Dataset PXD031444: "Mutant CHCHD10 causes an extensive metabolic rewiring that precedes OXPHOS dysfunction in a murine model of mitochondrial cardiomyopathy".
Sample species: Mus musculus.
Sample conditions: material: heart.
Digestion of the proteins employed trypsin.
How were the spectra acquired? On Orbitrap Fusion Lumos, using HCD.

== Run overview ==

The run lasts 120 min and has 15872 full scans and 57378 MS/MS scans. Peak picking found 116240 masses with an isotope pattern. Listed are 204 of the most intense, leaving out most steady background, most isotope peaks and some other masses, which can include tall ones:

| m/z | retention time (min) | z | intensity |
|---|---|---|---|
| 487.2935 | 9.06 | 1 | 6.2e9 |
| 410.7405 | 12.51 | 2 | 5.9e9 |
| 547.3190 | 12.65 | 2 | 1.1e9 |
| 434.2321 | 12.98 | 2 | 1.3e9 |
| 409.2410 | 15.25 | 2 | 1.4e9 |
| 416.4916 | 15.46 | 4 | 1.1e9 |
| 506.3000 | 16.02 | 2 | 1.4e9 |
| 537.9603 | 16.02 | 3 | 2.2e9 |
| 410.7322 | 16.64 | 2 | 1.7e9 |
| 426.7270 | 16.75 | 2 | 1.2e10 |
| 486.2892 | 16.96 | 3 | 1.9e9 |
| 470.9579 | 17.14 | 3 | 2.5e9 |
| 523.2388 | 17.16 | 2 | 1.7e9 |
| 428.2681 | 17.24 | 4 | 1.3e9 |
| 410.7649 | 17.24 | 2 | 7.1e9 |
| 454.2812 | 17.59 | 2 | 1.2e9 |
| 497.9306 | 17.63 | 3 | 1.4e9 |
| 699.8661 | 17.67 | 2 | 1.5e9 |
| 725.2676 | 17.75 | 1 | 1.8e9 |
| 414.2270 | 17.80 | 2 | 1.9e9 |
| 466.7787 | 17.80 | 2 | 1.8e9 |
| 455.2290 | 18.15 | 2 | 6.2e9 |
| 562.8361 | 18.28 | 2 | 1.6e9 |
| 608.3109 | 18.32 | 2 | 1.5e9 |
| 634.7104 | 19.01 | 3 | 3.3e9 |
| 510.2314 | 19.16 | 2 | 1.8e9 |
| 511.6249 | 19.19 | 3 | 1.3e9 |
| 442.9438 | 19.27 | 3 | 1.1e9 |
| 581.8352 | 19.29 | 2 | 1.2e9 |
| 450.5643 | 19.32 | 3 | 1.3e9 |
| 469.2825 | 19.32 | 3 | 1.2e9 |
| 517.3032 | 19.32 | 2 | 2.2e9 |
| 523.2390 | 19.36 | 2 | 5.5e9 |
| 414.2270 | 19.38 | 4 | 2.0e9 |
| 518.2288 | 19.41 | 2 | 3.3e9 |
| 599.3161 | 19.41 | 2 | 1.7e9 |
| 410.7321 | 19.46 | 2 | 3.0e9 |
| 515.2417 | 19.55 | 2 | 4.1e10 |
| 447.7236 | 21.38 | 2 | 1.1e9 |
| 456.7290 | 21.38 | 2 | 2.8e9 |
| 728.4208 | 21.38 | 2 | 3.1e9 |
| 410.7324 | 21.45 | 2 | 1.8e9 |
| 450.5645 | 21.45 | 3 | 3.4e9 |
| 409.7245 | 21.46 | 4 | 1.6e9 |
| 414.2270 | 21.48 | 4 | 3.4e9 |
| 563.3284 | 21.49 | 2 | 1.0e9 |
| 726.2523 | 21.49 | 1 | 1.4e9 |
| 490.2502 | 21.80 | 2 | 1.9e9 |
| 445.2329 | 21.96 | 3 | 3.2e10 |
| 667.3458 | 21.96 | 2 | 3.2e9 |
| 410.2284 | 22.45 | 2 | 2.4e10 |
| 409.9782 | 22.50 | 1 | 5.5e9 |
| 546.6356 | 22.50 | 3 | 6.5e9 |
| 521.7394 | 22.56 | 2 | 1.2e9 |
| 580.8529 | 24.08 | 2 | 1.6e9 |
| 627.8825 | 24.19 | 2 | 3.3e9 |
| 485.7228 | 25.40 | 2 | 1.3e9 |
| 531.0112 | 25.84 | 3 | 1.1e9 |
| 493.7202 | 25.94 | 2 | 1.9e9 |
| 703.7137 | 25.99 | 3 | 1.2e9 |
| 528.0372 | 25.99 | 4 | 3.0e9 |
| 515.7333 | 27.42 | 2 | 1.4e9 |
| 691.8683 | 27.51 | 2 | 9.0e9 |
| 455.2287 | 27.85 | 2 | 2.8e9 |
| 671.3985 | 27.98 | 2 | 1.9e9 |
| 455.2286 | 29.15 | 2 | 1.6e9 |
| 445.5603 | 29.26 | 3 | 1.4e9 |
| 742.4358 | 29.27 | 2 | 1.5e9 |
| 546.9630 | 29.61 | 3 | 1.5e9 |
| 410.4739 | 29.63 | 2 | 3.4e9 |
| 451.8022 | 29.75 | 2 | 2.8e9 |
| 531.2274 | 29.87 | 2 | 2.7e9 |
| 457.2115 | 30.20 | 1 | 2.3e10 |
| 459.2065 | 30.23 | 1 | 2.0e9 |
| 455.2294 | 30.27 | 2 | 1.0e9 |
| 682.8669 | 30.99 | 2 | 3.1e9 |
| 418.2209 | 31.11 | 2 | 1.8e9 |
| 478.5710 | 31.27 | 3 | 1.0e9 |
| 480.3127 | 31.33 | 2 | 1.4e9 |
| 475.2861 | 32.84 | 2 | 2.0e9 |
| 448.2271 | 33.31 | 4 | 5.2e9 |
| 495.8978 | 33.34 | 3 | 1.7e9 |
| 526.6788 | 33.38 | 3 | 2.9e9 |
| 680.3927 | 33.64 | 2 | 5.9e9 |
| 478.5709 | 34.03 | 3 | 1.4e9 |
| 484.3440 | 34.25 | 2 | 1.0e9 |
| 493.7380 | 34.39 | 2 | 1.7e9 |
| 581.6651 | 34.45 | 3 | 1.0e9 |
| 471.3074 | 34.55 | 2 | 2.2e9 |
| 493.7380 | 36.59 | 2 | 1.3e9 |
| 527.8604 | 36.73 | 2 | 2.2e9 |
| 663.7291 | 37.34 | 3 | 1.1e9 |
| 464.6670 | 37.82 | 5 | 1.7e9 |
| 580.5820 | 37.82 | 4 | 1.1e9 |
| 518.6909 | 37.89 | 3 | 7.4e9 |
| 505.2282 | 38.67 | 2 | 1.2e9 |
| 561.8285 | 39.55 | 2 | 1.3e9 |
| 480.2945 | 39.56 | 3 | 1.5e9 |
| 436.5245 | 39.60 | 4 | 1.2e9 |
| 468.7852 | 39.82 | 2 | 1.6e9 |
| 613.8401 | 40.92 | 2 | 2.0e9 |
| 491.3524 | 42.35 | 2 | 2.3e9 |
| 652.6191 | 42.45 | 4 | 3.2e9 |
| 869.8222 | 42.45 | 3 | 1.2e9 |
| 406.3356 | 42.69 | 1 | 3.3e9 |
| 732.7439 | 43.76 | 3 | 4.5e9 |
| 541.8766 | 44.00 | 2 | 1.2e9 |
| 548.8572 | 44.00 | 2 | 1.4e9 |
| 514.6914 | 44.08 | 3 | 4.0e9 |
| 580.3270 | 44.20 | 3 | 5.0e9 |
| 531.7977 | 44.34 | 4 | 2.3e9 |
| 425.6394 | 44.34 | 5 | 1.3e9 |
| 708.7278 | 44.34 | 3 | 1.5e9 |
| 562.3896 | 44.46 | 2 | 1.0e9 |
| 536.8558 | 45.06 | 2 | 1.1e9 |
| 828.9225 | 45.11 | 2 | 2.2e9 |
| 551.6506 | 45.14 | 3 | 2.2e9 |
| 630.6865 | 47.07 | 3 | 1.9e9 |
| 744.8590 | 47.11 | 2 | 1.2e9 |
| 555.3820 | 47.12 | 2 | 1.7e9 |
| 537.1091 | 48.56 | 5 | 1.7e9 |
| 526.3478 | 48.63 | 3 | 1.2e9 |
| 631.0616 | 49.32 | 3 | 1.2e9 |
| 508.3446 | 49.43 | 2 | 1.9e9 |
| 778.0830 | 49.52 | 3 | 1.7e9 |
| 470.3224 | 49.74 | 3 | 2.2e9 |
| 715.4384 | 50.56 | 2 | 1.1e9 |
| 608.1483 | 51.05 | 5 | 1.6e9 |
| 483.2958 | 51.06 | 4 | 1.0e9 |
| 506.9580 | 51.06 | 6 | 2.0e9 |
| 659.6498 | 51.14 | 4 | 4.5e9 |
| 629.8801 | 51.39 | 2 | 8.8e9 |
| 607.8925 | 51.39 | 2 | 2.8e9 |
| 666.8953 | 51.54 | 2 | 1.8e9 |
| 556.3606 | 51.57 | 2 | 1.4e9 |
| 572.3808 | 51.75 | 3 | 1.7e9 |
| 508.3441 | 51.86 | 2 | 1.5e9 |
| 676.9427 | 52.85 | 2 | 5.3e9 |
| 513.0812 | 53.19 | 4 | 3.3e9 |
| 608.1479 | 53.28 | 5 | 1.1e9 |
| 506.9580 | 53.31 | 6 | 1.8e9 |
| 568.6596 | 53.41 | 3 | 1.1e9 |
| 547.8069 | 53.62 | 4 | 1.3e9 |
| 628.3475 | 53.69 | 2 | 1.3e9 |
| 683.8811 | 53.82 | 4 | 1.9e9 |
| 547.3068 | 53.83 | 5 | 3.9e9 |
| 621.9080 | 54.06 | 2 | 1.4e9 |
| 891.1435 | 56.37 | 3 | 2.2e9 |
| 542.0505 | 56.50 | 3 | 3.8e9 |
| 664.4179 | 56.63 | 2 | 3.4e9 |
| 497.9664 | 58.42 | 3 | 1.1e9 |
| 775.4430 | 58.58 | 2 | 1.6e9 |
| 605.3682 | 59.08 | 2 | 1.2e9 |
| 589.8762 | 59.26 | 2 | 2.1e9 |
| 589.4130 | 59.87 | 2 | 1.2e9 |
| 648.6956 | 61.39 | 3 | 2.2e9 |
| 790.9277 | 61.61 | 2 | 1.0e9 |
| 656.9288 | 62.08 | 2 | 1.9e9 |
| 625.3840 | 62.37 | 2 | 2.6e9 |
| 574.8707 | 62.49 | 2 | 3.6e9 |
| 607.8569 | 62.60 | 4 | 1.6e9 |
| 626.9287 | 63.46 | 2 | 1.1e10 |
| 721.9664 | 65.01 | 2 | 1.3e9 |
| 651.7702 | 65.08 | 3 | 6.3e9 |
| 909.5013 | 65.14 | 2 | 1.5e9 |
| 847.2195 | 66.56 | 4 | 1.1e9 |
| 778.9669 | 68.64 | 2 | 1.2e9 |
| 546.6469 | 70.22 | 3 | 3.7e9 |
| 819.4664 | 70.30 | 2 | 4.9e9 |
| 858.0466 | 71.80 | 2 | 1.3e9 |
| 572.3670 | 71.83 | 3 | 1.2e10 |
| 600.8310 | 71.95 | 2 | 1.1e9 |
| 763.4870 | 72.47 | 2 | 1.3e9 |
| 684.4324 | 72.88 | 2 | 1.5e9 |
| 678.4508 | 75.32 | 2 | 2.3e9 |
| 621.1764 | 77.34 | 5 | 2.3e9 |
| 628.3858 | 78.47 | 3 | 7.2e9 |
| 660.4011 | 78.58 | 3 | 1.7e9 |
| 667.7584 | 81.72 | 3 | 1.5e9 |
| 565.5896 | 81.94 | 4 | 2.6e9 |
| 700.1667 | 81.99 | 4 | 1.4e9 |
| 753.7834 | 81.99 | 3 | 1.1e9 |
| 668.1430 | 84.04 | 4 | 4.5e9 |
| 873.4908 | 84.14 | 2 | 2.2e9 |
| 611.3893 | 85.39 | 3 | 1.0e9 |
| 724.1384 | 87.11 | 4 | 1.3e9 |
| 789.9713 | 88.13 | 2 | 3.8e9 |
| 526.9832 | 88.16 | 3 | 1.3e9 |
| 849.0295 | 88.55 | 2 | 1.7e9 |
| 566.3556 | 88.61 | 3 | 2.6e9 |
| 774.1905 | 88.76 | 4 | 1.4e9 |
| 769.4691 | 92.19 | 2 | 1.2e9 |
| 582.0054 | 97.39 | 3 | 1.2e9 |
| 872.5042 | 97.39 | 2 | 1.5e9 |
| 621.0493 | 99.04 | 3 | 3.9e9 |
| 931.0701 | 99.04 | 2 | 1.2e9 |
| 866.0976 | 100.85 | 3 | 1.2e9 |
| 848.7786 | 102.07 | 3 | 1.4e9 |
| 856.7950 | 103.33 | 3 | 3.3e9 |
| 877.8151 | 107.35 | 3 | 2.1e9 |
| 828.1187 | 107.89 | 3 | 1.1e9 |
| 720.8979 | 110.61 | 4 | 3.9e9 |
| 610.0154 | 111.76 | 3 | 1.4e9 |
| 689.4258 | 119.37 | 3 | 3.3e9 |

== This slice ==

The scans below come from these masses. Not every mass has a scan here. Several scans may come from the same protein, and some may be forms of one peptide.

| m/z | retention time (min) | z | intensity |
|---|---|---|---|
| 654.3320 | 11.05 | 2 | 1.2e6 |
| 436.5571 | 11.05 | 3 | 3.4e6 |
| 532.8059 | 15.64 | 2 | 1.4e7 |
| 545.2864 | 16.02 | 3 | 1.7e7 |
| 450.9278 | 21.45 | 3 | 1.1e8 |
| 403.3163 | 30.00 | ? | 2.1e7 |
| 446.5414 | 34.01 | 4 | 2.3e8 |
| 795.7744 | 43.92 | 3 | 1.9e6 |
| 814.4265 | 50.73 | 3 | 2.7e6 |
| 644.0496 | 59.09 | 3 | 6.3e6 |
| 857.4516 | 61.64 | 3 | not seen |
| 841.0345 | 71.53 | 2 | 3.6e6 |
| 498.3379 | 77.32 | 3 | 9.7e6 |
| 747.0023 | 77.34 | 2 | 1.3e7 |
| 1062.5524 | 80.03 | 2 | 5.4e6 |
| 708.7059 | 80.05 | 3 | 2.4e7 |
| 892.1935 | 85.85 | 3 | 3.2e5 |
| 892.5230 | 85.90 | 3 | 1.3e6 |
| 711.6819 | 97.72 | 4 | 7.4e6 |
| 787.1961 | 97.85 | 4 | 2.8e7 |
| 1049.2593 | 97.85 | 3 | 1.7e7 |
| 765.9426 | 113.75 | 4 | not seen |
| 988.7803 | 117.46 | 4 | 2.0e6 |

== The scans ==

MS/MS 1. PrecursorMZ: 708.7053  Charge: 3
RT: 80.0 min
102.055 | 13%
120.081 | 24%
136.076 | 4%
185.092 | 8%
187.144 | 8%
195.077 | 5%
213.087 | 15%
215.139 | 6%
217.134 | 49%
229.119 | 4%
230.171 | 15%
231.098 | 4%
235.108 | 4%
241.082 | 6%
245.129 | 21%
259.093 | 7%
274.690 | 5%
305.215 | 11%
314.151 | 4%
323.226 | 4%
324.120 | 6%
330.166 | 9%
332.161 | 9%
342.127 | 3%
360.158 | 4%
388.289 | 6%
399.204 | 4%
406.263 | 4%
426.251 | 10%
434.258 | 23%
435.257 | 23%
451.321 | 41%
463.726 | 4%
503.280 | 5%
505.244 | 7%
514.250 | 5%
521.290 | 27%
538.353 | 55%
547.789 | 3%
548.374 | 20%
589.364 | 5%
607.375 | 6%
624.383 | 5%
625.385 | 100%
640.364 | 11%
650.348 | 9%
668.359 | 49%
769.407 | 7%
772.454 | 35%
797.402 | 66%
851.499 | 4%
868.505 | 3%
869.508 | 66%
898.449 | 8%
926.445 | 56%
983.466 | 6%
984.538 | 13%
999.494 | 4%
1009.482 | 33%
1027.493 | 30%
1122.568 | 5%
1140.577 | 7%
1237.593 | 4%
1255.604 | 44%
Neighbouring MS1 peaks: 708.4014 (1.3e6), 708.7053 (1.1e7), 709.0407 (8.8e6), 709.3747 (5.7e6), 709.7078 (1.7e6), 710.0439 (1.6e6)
Peptide call: (+304.21)-ESFEETLDPFSSK(+304.21) (confident, 99%)
Ions assigned:
  451.321 y1
  538.353 y2
  625.385 y3
  772.454 y4
  869.508 y5
  435.257 y5++
  984.538 y6
  434.258 b1
  521.290 b2
  668.359 b3
  797.402 b4
  926.445 b5
  1027.493 b6
  1140.577 b7
  1255.604 b8
  607.375 y3-H2O
  851.499 y5-H2O
  426.251 y5-H2O++
  503.280 b2-H2O
  650.348 b3-H2O
  1009.482 b6-H2O
  1122.568 b7-H2O
  1237.593 b8-H2O
  406.263 a1
  640.364 a3
  769.407 a4
  898.449 a5
  999.494 a6
  185.092 int. DP-CO
  187.144 int. TL-CO
  213.087 int. DP
  215.139 int. TL
  217.134 int. PF-CO
  229.119 int. LD
  231.098 int. ET
  235.108 int. SF
  241.082 int. EE-H2O
  245.129 int. PF
  259.093 int. EE
  314.151 int. PFS-H2O
  330.166 int. TLD
  332.161 int. PFS
  360.158 int. DPF
  102.055 immonium E
  120.081 immonium F
  305.215 tag ion

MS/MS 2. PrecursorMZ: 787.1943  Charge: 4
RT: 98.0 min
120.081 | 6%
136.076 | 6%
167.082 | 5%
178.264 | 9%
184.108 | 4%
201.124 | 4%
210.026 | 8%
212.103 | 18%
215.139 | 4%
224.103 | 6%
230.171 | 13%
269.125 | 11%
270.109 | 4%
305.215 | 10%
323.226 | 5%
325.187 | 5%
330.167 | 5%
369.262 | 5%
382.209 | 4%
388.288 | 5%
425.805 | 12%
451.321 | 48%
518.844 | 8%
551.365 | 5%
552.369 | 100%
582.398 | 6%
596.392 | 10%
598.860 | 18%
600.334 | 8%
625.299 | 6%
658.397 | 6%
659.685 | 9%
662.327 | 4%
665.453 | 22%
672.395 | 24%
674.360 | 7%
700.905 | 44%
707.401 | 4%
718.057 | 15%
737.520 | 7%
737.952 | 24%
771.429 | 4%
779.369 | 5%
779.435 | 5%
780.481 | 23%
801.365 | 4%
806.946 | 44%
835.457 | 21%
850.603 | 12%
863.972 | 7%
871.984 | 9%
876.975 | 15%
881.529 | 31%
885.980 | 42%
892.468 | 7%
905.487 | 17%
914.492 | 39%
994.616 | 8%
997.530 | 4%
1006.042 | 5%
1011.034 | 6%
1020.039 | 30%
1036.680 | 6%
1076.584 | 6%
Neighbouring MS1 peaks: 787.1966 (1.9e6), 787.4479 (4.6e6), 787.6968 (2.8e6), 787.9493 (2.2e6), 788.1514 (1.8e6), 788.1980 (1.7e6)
Peptide call: (+304.21)-K(+304.21)IWC(+57.02)FGPDGTGPNILTDITK(+304.21) (confident, 99%)
Ions assigned:
  451.321 y1
  552.369 y2
  665.453 y3
  780.481 y4
  881.529 y5
  994.616 y6
  737.520 b1
  369.262 b1++
  850.603 b2
  425.805 b2++
  1036.680 b3
  518.844 b3++
  598.860 b4++
  672.395 b5++
  700.905 b6++
  806.946 b8++
  835.457 b9++
  885.980 b10++
  914.492 b11++
  1020.039 b13++
  1076.584 b14++
  876.975 b10-H2O++
  905.487 b11-H2O++
  1011.034 b13-H2O++
  184.108 int. PN-CO
  212.103 int. PN
  215.139 int. LT
  269.125 int. GPN
  270.109 int. GPD
  325.187 int. PNI
  330.167 int. LTD
  382.209 int. GPNI
  120.081 immonium F
  305.215 tag ion

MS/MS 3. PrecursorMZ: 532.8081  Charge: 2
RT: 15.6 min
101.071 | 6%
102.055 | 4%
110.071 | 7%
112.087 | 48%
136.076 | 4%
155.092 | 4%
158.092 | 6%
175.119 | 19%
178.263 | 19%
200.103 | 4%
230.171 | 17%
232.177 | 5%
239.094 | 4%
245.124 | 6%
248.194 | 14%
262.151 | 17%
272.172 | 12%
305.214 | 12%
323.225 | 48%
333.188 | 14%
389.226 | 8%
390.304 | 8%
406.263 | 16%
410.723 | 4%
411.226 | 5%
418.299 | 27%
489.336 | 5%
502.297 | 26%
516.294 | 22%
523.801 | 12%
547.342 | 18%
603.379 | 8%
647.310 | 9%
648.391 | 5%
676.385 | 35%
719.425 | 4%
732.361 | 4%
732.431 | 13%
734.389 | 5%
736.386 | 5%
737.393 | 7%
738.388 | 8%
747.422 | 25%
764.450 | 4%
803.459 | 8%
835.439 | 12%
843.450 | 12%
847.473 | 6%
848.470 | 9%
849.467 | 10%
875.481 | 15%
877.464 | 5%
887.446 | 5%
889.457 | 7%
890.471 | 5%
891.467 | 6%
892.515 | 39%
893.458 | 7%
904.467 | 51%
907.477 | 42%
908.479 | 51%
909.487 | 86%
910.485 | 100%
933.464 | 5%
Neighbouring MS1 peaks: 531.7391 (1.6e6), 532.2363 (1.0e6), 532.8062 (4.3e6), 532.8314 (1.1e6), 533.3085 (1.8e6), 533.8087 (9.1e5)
Peptide call: (+304.21)-IANEASR (probable, 90%)
Ions assigned:
  175.119 y1
  262.151 y2
  333.188 y3
  647.310 y6
  418.299 b1
  489.336 b2
  603.379 b3
  803.459 b5
  158.092 y1-NH3
  245.124 y2-NH3
  390.304 a1
  523.801 parent-H2O++
  102.055 immonium E
  112.087 immonium R-NH3
  305.214 tag ion

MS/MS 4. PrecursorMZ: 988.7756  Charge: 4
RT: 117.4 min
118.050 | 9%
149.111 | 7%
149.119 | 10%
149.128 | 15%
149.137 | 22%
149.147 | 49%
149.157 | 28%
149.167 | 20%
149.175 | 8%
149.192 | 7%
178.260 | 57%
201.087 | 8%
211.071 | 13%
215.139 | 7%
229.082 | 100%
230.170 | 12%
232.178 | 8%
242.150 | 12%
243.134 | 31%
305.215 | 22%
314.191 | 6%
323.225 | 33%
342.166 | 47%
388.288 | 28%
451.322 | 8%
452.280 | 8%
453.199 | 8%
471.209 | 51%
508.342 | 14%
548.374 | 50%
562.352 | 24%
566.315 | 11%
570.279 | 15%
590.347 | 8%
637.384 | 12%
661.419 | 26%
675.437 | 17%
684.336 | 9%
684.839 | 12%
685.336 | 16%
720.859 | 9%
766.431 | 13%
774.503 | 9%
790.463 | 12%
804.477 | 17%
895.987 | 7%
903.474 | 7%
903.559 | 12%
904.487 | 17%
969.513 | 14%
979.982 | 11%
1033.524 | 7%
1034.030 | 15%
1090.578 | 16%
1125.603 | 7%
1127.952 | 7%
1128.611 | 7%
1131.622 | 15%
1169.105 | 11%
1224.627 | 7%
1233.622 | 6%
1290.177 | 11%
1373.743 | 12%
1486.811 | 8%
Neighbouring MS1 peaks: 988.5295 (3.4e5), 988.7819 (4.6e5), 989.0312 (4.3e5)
Peptide call: unassigned

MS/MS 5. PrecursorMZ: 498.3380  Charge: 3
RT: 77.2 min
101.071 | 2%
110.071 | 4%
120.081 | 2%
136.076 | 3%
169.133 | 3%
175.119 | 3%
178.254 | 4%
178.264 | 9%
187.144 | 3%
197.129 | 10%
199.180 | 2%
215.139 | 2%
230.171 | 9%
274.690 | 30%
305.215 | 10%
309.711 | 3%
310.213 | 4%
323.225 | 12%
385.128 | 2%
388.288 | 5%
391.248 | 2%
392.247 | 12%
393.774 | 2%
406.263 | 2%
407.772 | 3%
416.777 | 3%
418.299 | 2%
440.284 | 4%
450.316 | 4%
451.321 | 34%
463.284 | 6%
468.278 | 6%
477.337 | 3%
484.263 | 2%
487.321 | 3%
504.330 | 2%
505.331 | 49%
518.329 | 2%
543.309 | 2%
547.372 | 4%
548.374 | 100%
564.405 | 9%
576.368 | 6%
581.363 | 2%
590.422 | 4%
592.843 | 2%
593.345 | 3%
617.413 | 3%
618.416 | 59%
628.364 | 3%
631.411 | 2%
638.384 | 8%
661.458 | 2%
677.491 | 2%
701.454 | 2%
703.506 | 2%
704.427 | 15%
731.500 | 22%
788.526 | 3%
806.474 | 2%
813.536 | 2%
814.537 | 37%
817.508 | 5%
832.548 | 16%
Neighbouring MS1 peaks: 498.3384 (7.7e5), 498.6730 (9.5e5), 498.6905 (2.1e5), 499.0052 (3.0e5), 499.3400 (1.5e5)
Peptide call: (+304.21)-SIILTIPK(+304.21) (confident, 99%)
Ions assigned:
  451.321 y1
  548.374 y2
  274.690 y2++
  661.458 y3
  392.247 b1
  505.331 b2
  618.416 b3
  731.500 b4
  832.548 b5
  487.321 b2-H2O
  814.537 b5-H2O
  477.337 a2
  590.422 a3
  703.506 a4
  187.144 int. LT-CO
  197.129 int. LT-H2O
  215.139 int. LT
  305.215 tag ion

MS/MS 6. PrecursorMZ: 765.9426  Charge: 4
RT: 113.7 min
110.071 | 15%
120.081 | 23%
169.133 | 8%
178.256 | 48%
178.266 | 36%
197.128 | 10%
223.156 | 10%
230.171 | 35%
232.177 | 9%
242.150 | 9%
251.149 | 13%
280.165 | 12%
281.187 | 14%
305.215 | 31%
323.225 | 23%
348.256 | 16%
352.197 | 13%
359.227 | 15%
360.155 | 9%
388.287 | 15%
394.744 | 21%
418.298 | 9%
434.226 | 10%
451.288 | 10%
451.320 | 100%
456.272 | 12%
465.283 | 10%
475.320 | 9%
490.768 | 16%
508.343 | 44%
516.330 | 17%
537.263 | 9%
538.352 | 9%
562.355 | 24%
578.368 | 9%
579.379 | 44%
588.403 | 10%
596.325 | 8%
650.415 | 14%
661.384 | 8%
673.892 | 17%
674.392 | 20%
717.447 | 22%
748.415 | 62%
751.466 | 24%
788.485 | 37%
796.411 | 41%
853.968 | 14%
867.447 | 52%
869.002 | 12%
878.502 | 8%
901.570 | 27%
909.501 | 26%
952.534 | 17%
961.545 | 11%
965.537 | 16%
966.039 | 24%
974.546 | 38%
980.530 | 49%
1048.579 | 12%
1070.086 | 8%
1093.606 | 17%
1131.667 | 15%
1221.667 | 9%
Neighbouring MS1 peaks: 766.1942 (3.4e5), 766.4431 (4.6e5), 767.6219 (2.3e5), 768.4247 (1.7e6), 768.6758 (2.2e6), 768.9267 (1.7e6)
Peptide call: RWLPAGDALLQMITIHLPSPVTAQK(+304.21) (probable, 90%)
Ions assigned:
  451.320 y1
  579.379 y2
  650.415 y3
  751.466 y4
  1131.667 y8
  456.272 b3
  796.411 b7
  867.447 b8
  434.226 b8++
  980.530 b9
  490.768 b9++
  1093.606 b10
  1221.667 b11
  965.537 b17++
  562.355 y2-NH3
  1048.579 b19-H2O++
  952.534 a9
  352.197 int. TIH
  465.283 int. ITIH
  110.071 immonium H
  305.215 tag ion
  966.039 b17++ isotope

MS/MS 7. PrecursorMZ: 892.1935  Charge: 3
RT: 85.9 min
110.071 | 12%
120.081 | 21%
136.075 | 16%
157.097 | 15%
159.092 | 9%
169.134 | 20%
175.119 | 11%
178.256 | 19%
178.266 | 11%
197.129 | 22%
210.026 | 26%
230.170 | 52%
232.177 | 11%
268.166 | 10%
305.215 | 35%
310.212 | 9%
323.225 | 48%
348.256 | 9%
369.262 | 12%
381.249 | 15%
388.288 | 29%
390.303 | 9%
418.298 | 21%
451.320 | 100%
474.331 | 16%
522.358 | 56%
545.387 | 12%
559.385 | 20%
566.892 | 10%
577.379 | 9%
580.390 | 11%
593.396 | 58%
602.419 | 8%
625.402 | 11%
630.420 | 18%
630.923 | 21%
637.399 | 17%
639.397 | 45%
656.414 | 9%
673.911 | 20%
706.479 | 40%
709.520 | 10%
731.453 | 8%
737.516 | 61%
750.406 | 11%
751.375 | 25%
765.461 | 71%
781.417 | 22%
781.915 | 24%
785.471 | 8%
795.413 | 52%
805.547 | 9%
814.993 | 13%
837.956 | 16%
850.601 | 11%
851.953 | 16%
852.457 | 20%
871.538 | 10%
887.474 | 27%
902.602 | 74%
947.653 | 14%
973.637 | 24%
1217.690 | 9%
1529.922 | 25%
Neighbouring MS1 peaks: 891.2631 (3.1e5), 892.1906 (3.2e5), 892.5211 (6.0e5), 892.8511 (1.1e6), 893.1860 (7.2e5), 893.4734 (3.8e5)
Peptide call: (+304.21)-LK(+304.21)PLAQIGSTSDAFWK(+304.21) (unlikely, 35%) or another sequence or form (likely, 65%)
Ions assigned:
  451.320 y1
  637.399 y2
  418.298 b1
  850.601 b2
  947.653 b3
  474.331 b3++
  630.420 b6++
  522.358 b4-NH3++
  390.303 a1
  120.081 immonium F
  159.092 immonium W
  305.215 tag ion
  630.923 b6++ isotope

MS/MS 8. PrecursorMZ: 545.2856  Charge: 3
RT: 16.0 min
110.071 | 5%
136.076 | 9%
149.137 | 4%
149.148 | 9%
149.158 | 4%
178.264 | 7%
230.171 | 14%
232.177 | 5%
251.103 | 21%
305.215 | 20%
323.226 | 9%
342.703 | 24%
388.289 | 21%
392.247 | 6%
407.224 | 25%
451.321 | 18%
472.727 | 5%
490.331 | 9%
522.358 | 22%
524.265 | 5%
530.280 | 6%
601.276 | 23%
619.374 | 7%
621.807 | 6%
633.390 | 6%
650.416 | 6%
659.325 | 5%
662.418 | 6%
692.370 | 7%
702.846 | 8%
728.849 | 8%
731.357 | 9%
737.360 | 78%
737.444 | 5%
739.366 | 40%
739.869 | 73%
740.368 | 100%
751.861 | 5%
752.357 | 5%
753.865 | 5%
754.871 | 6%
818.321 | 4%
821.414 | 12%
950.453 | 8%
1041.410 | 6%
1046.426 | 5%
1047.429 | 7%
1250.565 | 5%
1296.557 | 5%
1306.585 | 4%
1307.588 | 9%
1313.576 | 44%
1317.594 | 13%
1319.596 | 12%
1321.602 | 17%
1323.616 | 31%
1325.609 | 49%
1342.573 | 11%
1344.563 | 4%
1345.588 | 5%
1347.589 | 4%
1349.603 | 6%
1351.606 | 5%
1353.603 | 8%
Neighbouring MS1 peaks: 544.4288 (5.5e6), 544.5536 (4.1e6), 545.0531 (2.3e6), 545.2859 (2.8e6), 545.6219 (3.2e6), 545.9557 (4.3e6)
Peptide call: (+304.21)-SHYEEGPGK(+304.21), carrying a sodium ion in place of a proton (+21.982 Da) at an undetermined site (possible, 40%) or another sequence or form (possible, 60%)
Ions assigned:
  451.321 y1
  662.418 y4
  407.224 y5++
  621.807 y8++
  392.247 b1
  692.370 b3
  821.414 b4
  490.331 y2-H2O
  110.071 immonium H
  136.076 immonium Y
  305.215 tag ion

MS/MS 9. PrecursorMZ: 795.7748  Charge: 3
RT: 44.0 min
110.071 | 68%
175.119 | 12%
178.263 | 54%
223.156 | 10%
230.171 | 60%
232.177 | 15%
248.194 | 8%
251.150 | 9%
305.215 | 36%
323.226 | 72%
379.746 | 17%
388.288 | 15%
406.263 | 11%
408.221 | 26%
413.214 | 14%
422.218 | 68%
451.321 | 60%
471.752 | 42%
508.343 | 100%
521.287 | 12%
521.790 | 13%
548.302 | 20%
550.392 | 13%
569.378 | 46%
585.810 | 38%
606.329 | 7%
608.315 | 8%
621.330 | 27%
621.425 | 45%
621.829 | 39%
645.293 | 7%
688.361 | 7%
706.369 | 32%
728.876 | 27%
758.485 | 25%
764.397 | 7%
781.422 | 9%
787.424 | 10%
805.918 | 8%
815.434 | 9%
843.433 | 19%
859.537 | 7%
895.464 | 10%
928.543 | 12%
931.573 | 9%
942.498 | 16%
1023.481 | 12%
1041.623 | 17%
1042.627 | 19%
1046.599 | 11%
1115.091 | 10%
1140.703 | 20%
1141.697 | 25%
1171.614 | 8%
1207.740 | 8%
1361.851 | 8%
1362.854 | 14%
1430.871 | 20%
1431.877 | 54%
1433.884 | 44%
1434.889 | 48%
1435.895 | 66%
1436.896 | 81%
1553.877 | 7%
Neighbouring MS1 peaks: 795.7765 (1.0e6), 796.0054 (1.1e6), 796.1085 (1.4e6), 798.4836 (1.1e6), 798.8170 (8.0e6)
Peptide call: (+304.21)-QDGTHVVEAVDATHIGK(+304.21) (confident, 99%)
Ions assigned:
  451.321 y1
  508.343 y2
  621.425 y3
  758.485 y4
  379.746 y4++
  859.537 y5
  548.302 b2
  706.369 b4
  843.433 b5
  422.218 b5++
  942.498 b6
  471.752 b6++
  521.287 b7++
  585.810 b8++
  621.330 b9++
  688.361 b4-H2O
  413.214 b5-H2O++
  815.434 a5
  110.071 immonium H
  305.215 tag ion
  521.790 b7++ isotope
  621.829 b9++ isotope

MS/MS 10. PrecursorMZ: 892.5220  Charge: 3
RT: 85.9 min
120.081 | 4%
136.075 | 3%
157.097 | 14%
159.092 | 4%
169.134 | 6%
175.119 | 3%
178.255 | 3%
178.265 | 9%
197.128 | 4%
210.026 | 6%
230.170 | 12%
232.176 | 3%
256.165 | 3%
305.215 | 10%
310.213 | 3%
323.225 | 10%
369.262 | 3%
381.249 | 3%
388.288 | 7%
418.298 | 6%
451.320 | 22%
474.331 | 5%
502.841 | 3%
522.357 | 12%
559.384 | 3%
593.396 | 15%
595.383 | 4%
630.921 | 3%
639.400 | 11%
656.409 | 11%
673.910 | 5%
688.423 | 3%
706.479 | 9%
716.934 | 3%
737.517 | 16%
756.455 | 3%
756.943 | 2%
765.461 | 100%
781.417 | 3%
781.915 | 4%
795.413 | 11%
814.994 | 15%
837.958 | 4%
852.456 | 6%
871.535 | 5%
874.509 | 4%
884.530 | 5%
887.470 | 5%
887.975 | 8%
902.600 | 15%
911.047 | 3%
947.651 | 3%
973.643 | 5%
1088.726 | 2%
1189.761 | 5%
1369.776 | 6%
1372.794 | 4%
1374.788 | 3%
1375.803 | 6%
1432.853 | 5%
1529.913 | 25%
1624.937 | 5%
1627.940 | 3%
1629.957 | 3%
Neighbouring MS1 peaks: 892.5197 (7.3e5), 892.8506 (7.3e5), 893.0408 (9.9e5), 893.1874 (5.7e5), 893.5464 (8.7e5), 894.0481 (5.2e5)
Peptide call: (+304.21)-LK(+304.21)PLAQ(+0.98)IGSTSDAFWK(+304.21) (unlikely, 35%) or another sequence or form (likely, 65%)
Ions assigned:
  451.320 y1
  418.298 b1
  947.651 b3
  474.331 b3++
  522.357 b4-NH3++
  120.081 immonium F
  159.092 immonium W
  305.215 tag ion

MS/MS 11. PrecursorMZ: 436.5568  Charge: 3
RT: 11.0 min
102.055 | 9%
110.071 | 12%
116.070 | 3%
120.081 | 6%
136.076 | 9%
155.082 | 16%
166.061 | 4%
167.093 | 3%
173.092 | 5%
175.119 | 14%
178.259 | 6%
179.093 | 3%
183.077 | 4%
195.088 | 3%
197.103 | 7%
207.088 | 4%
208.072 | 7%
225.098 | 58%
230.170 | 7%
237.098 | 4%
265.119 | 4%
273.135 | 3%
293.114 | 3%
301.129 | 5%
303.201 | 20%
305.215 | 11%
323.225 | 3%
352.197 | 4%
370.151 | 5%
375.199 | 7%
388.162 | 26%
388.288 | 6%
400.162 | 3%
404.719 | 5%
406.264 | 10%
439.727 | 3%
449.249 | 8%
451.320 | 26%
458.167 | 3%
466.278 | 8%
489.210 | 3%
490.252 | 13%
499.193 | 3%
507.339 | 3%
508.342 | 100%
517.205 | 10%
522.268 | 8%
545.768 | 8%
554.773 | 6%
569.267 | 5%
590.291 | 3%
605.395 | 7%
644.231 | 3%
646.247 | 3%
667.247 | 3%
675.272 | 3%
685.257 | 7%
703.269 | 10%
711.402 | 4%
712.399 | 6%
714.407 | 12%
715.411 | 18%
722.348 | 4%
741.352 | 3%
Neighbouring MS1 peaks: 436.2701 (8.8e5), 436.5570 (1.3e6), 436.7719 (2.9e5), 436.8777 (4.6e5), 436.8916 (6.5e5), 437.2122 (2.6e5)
Peptide call: SHYEEGPGK(+304.21) (confident, 99%)
Ions assigned:
  451.320 y1
  508.342 y2
  605.395 y3
  303.201 y3++
  225.098 b2
  388.162 b3
  517.205 b4
  646.247 b5
  703.269 b6
  207.088 b2-H2O
  370.151 b3-H2O
  499.193 b4-H2O
  685.257 b6-H2O
  197.103 a2
  489.210 a4
  675.272 a6
  155.082 int. GP
  265.119 int. YE-CO
  273.135 int. HY-CO
  293.114 int. YE
  301.129 int. HY
  102.055 immonium E
  110.071 immonium H
  136.076 immonium Y
  305.215 tag ion

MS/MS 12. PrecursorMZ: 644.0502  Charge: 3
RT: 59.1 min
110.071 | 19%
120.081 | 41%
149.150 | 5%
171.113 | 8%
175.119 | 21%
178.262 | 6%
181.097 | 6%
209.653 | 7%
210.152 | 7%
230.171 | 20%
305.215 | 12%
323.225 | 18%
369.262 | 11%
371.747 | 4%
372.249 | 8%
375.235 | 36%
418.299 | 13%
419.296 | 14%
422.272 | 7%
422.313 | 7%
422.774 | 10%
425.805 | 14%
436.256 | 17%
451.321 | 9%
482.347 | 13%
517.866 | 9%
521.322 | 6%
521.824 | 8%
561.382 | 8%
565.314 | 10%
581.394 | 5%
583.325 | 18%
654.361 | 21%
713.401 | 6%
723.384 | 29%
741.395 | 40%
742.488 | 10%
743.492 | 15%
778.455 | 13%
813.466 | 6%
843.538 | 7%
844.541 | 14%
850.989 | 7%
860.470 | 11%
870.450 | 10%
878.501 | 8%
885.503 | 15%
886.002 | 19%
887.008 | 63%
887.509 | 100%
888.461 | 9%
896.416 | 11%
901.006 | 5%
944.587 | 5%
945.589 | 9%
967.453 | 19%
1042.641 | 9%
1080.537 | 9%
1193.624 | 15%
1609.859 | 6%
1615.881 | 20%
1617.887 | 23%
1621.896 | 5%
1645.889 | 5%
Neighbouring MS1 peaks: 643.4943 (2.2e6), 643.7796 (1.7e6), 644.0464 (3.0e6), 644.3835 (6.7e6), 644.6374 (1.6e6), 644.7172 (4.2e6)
Peptide call: (+304.21)-K(+304.21)LIASMTSDSLR (confident, 99%)
Ions assigned:
  175.119 y1
  375.235 y3
  896.416 y8
  967.453 y9
  1080.537 y10
  1193.624 y11
  369.262 b1++
  425.805 b2++
  482.347 b3++
  517.866 b4++
  561.382 b5++
  778.455 b9++
  305.215 tag ion

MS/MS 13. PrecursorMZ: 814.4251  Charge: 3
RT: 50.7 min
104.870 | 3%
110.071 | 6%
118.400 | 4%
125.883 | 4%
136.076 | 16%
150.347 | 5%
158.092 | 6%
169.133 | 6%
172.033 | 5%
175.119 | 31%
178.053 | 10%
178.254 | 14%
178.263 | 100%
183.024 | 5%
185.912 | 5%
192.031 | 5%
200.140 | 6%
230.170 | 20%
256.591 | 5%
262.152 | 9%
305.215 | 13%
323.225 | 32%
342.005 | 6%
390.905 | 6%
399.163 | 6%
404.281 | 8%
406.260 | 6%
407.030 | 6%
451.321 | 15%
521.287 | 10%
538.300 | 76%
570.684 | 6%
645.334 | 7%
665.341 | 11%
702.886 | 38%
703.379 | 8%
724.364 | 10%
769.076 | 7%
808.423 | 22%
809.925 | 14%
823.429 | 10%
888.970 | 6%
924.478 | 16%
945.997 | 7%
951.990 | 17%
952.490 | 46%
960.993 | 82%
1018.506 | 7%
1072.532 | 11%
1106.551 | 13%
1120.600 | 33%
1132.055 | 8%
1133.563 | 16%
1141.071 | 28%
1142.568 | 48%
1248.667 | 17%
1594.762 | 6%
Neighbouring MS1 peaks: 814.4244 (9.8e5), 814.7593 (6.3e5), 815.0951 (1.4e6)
Peptide call: (+304.21)-TDGSISGDRQPVTVADYISR (confident, 99%)
Ions assigned:
  175.119 y1
  262.152 y2
  538.300 y4
  724.364 y6
  823.429 y7
  924.478 y8
  1120.600 y10
  1248.667 y11
  702.886 y12++
  888.970 y16++
  960.993 y18++
  1018.506 y19++
  406.260 b1
  521.287 b2
  665.341 b4
  809.925 b13++
  952.490 b16++
  158.092 y1-NH3
  951.990 y18-H2O++
  808.423 parent-H2O+++
  136.076 immonium Y
  305.215 tag ion

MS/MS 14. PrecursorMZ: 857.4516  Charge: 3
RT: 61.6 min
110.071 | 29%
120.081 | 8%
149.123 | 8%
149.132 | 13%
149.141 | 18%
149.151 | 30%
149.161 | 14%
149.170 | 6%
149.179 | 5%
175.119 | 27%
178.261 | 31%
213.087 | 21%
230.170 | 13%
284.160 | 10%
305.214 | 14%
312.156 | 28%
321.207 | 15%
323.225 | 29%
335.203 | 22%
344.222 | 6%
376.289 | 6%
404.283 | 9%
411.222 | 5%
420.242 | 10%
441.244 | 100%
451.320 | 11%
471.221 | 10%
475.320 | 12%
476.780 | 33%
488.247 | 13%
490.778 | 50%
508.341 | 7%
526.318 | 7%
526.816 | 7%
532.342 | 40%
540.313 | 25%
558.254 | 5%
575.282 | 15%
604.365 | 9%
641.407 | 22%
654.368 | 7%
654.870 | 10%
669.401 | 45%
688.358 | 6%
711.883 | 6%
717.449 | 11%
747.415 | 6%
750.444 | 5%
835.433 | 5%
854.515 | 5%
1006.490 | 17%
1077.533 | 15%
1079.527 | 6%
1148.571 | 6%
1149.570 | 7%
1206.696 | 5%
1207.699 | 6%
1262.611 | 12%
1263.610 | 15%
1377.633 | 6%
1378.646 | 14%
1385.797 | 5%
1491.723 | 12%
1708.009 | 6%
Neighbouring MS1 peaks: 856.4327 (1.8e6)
Peptide call: no reliable match

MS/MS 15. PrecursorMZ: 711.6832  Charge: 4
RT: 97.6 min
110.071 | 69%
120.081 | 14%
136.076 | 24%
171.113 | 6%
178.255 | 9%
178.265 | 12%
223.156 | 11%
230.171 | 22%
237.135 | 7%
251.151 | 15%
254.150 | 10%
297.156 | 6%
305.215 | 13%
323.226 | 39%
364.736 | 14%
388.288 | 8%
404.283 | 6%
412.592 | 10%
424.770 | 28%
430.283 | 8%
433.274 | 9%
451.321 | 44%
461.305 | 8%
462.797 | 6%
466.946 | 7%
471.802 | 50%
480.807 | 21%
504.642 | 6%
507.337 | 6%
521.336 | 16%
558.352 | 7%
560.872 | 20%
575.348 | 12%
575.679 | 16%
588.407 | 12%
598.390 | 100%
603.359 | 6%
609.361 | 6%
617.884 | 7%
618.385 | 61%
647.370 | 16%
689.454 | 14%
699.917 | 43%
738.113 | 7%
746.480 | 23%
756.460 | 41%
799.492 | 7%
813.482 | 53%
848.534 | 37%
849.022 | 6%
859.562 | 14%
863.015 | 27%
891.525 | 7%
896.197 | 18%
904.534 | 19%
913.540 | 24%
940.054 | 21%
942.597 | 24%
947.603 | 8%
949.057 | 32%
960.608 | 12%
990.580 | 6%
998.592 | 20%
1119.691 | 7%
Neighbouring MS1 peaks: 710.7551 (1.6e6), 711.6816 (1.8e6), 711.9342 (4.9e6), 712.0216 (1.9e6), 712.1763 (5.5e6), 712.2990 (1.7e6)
Peptide call: (+304.21)-GVNLK(+304.21)DYLNVTAVHLFK(+304.21) (confident, 99%)
Ions assigned:
  451.321 y1
  598.390 y2
  848.534 y4
  424.770 y4++
  947.603 y5
  1119.691 y7
  461.305 b2
  575.348 b3
  560.872 b5++
  618.385 b6++
  699.917 b7++
  756.460 b8++
  813.482 b9++
  863.015 b10++
  913.540 b11++
  949.057 b12++
  998.592 b13++
  904.534 b11-H2O++
  940.054 b12-H2O++
  171.113 int. AV
  223.156 int. HL-CO
  237.135 int. VH
  251.151 int. HL
  110.071 immonium H
  120.081 immonium F
  136.076 immonium Y
  305.215 tag ion

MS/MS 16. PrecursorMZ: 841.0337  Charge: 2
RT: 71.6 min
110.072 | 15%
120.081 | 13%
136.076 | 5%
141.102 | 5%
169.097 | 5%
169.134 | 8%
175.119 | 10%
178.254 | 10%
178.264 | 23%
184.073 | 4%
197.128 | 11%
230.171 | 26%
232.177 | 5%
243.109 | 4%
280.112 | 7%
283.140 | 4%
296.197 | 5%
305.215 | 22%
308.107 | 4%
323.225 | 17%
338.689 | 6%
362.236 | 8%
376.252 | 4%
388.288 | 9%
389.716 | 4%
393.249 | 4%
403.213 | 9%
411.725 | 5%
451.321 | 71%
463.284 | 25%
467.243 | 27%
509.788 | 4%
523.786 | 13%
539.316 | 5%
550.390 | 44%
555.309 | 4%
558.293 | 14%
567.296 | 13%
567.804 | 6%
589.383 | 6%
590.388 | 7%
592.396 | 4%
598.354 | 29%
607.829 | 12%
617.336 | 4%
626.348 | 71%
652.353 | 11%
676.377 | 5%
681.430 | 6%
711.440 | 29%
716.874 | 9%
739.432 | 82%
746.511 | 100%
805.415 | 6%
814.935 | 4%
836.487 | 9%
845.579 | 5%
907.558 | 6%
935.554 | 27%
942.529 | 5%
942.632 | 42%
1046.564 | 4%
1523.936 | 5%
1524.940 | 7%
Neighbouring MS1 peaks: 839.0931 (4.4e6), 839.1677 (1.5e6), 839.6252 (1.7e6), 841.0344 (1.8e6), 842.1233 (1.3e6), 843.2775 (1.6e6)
Peptide call: (+304.21)-GTYIPVPVVK(+304.21) (confident, 99%)
Ions assigned:
  451.321 y1
  550.390 y2
  746.511 y4
  845.579 y5
  942.632 y6
  362.236 b1
  463.284 b2
  626.348 b3
  739.432 b4
  836.487 b5
  935.554 b6
  598.354 a3
  711.440 a4
  907.558 a6
  169.134 int. PV-CO
  197.128 int. PV
  296.197 int. VPV
  393.249 int. PVPV
  136.076 immonium Y
  305.215 tag ion

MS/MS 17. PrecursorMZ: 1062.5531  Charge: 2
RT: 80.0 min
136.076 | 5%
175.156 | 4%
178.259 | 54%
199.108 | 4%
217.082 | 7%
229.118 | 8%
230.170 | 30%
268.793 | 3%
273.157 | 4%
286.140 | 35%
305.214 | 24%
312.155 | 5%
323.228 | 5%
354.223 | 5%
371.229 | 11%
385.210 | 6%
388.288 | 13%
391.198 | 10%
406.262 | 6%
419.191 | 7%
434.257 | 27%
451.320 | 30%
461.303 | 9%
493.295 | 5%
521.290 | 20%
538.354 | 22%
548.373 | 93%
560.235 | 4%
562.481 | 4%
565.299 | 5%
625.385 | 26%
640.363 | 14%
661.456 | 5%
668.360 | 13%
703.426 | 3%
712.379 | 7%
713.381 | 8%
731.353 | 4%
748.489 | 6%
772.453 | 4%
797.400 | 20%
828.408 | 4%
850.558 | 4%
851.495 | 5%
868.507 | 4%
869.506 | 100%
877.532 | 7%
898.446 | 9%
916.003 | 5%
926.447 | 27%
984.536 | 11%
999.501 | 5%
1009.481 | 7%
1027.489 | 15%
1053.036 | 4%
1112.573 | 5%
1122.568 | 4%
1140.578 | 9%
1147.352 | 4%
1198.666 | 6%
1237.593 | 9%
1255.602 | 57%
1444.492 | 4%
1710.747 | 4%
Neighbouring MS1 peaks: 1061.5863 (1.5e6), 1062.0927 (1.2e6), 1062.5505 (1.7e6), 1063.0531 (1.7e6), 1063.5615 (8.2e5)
The same neutral mass as scan 1, in a different charge state and at about the same time. The peaks in common include scan 1's b7, b8, y1, y2, y3, y4, y5 and y6.
Peptide call: (+304.21)-ESFEETLDPFSSK(+304.21) (confident, 99%)
Ions assigned:
  451.320 y1
  538.354 y2
  625.385 y3
  772.453 y4
  869.506 y5
  984.536 y6
  1198.666 y8
  434.257 b1
  521.290 b2
  668.360 b3
  797.400 b4
  926.447 b5
  1027.489 b6
  1140.578 b7
  1255.602 b8
  851.495 y5-H2O
  1009.481 b6-H2O
  1122.568 b7-H2O
  1237.593 b8-H2O
  406.262 a1
  493.295 a2
  640.363 a3
  898.446 a5
  999.501 a6
  229.118 int. LD
  419.191 int. PFSS
  305.214 tag ion

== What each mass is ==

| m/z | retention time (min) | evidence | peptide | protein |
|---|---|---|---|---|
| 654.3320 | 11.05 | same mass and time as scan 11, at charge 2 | SHYEEGPGK(+304.21) | Cox7c |
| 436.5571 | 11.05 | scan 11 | SHYEEGPGK(+304.21) | Cox7c |
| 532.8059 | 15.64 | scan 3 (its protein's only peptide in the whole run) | (+304.21)-IANEASR | H2bc21 (rests on one peptide) |
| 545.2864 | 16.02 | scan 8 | (+304.21)-SHYEEGPGK(+304.21) with a sodium ion in place of a proton (+21.982 Da) (unlocalised) (only a guess) | Cox7c, if the peptide is right |
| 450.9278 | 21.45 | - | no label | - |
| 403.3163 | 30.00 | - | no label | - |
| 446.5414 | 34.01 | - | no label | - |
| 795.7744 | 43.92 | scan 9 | (+304.21)-QDGTHVVEAVDATHIGK(+304.21) | F13a1 |
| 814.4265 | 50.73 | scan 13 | (+304.21)-TDGSISGDRQPVTVADYISR | Fxr2 |
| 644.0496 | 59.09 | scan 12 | (+304.21)-K(+304.21)LIASMTSDSLR | F13a1 |
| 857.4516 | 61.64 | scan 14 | no label | - |
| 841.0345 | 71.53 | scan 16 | (+304.21)-GTYIPVPVVK(+304.21) | F13a1 |
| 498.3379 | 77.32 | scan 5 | (+304.21)-SIILTIPK(+304.21) | F13a1 |
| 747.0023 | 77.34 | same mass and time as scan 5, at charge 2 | (+304.21)-SIILTIPK(+304.21) | F13a1 |
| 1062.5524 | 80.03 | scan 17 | (+304.21)-ESFEETLDPFSSK(+304.21) | F13a1 |
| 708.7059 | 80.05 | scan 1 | (+304.21)-ESFEETLDPFSSK(+304.21) | F13a1 |
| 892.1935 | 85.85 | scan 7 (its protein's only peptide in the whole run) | (+304.21)-LK(+304.21)PLAQIGSTSDAFWK(+304.21) (only a guess) | Ashwin (Q922M7), if the peptide is right (rests on one peptide) |
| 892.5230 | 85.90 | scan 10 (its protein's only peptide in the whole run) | (+304.21)-LK(+304.21)PLAQ(+0.98)IGSTSDAFWK(+304.21) (only a guess) | Ashwin (Q922M7), if the peptide is right (rests on one peptide) |
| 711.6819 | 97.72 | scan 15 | (+304.21)-GVNLK(+304.21)DYLNVTAVHLFK(+304.21) | F13a1 |
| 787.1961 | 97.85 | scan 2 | (+304.21)-K(+304.21)IWC(+57.02)FGPDGTGPNILTDITK(+304.21) | Eef2 |
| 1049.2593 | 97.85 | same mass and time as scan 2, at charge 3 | (+304.21)-K(+304.21)IWC(+57.02)FGPDGTGPNILTDITK(+304.21) | Eef2 |
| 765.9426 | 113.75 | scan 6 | RWLPAGDALLQMITIHLPSPVTAQK(+304.21) | Eef2 |
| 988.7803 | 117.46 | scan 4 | no label | - |

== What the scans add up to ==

- Scans 1, 5, 9, 12, 15, 16 and 17: 6 peptides of Coagulation factor XIII A chain (F13a1, Q8BH61). These scans cover residues 39-55, 115-124, 447-463, 572-584, 625-632 and 705-716 of its 732 residues.
- Scans 2 and 6: 2 peptides of Elongation factor 2 (Eef2, P58252). These scans cover residues 342-366 and 648-667 of its 858 residues.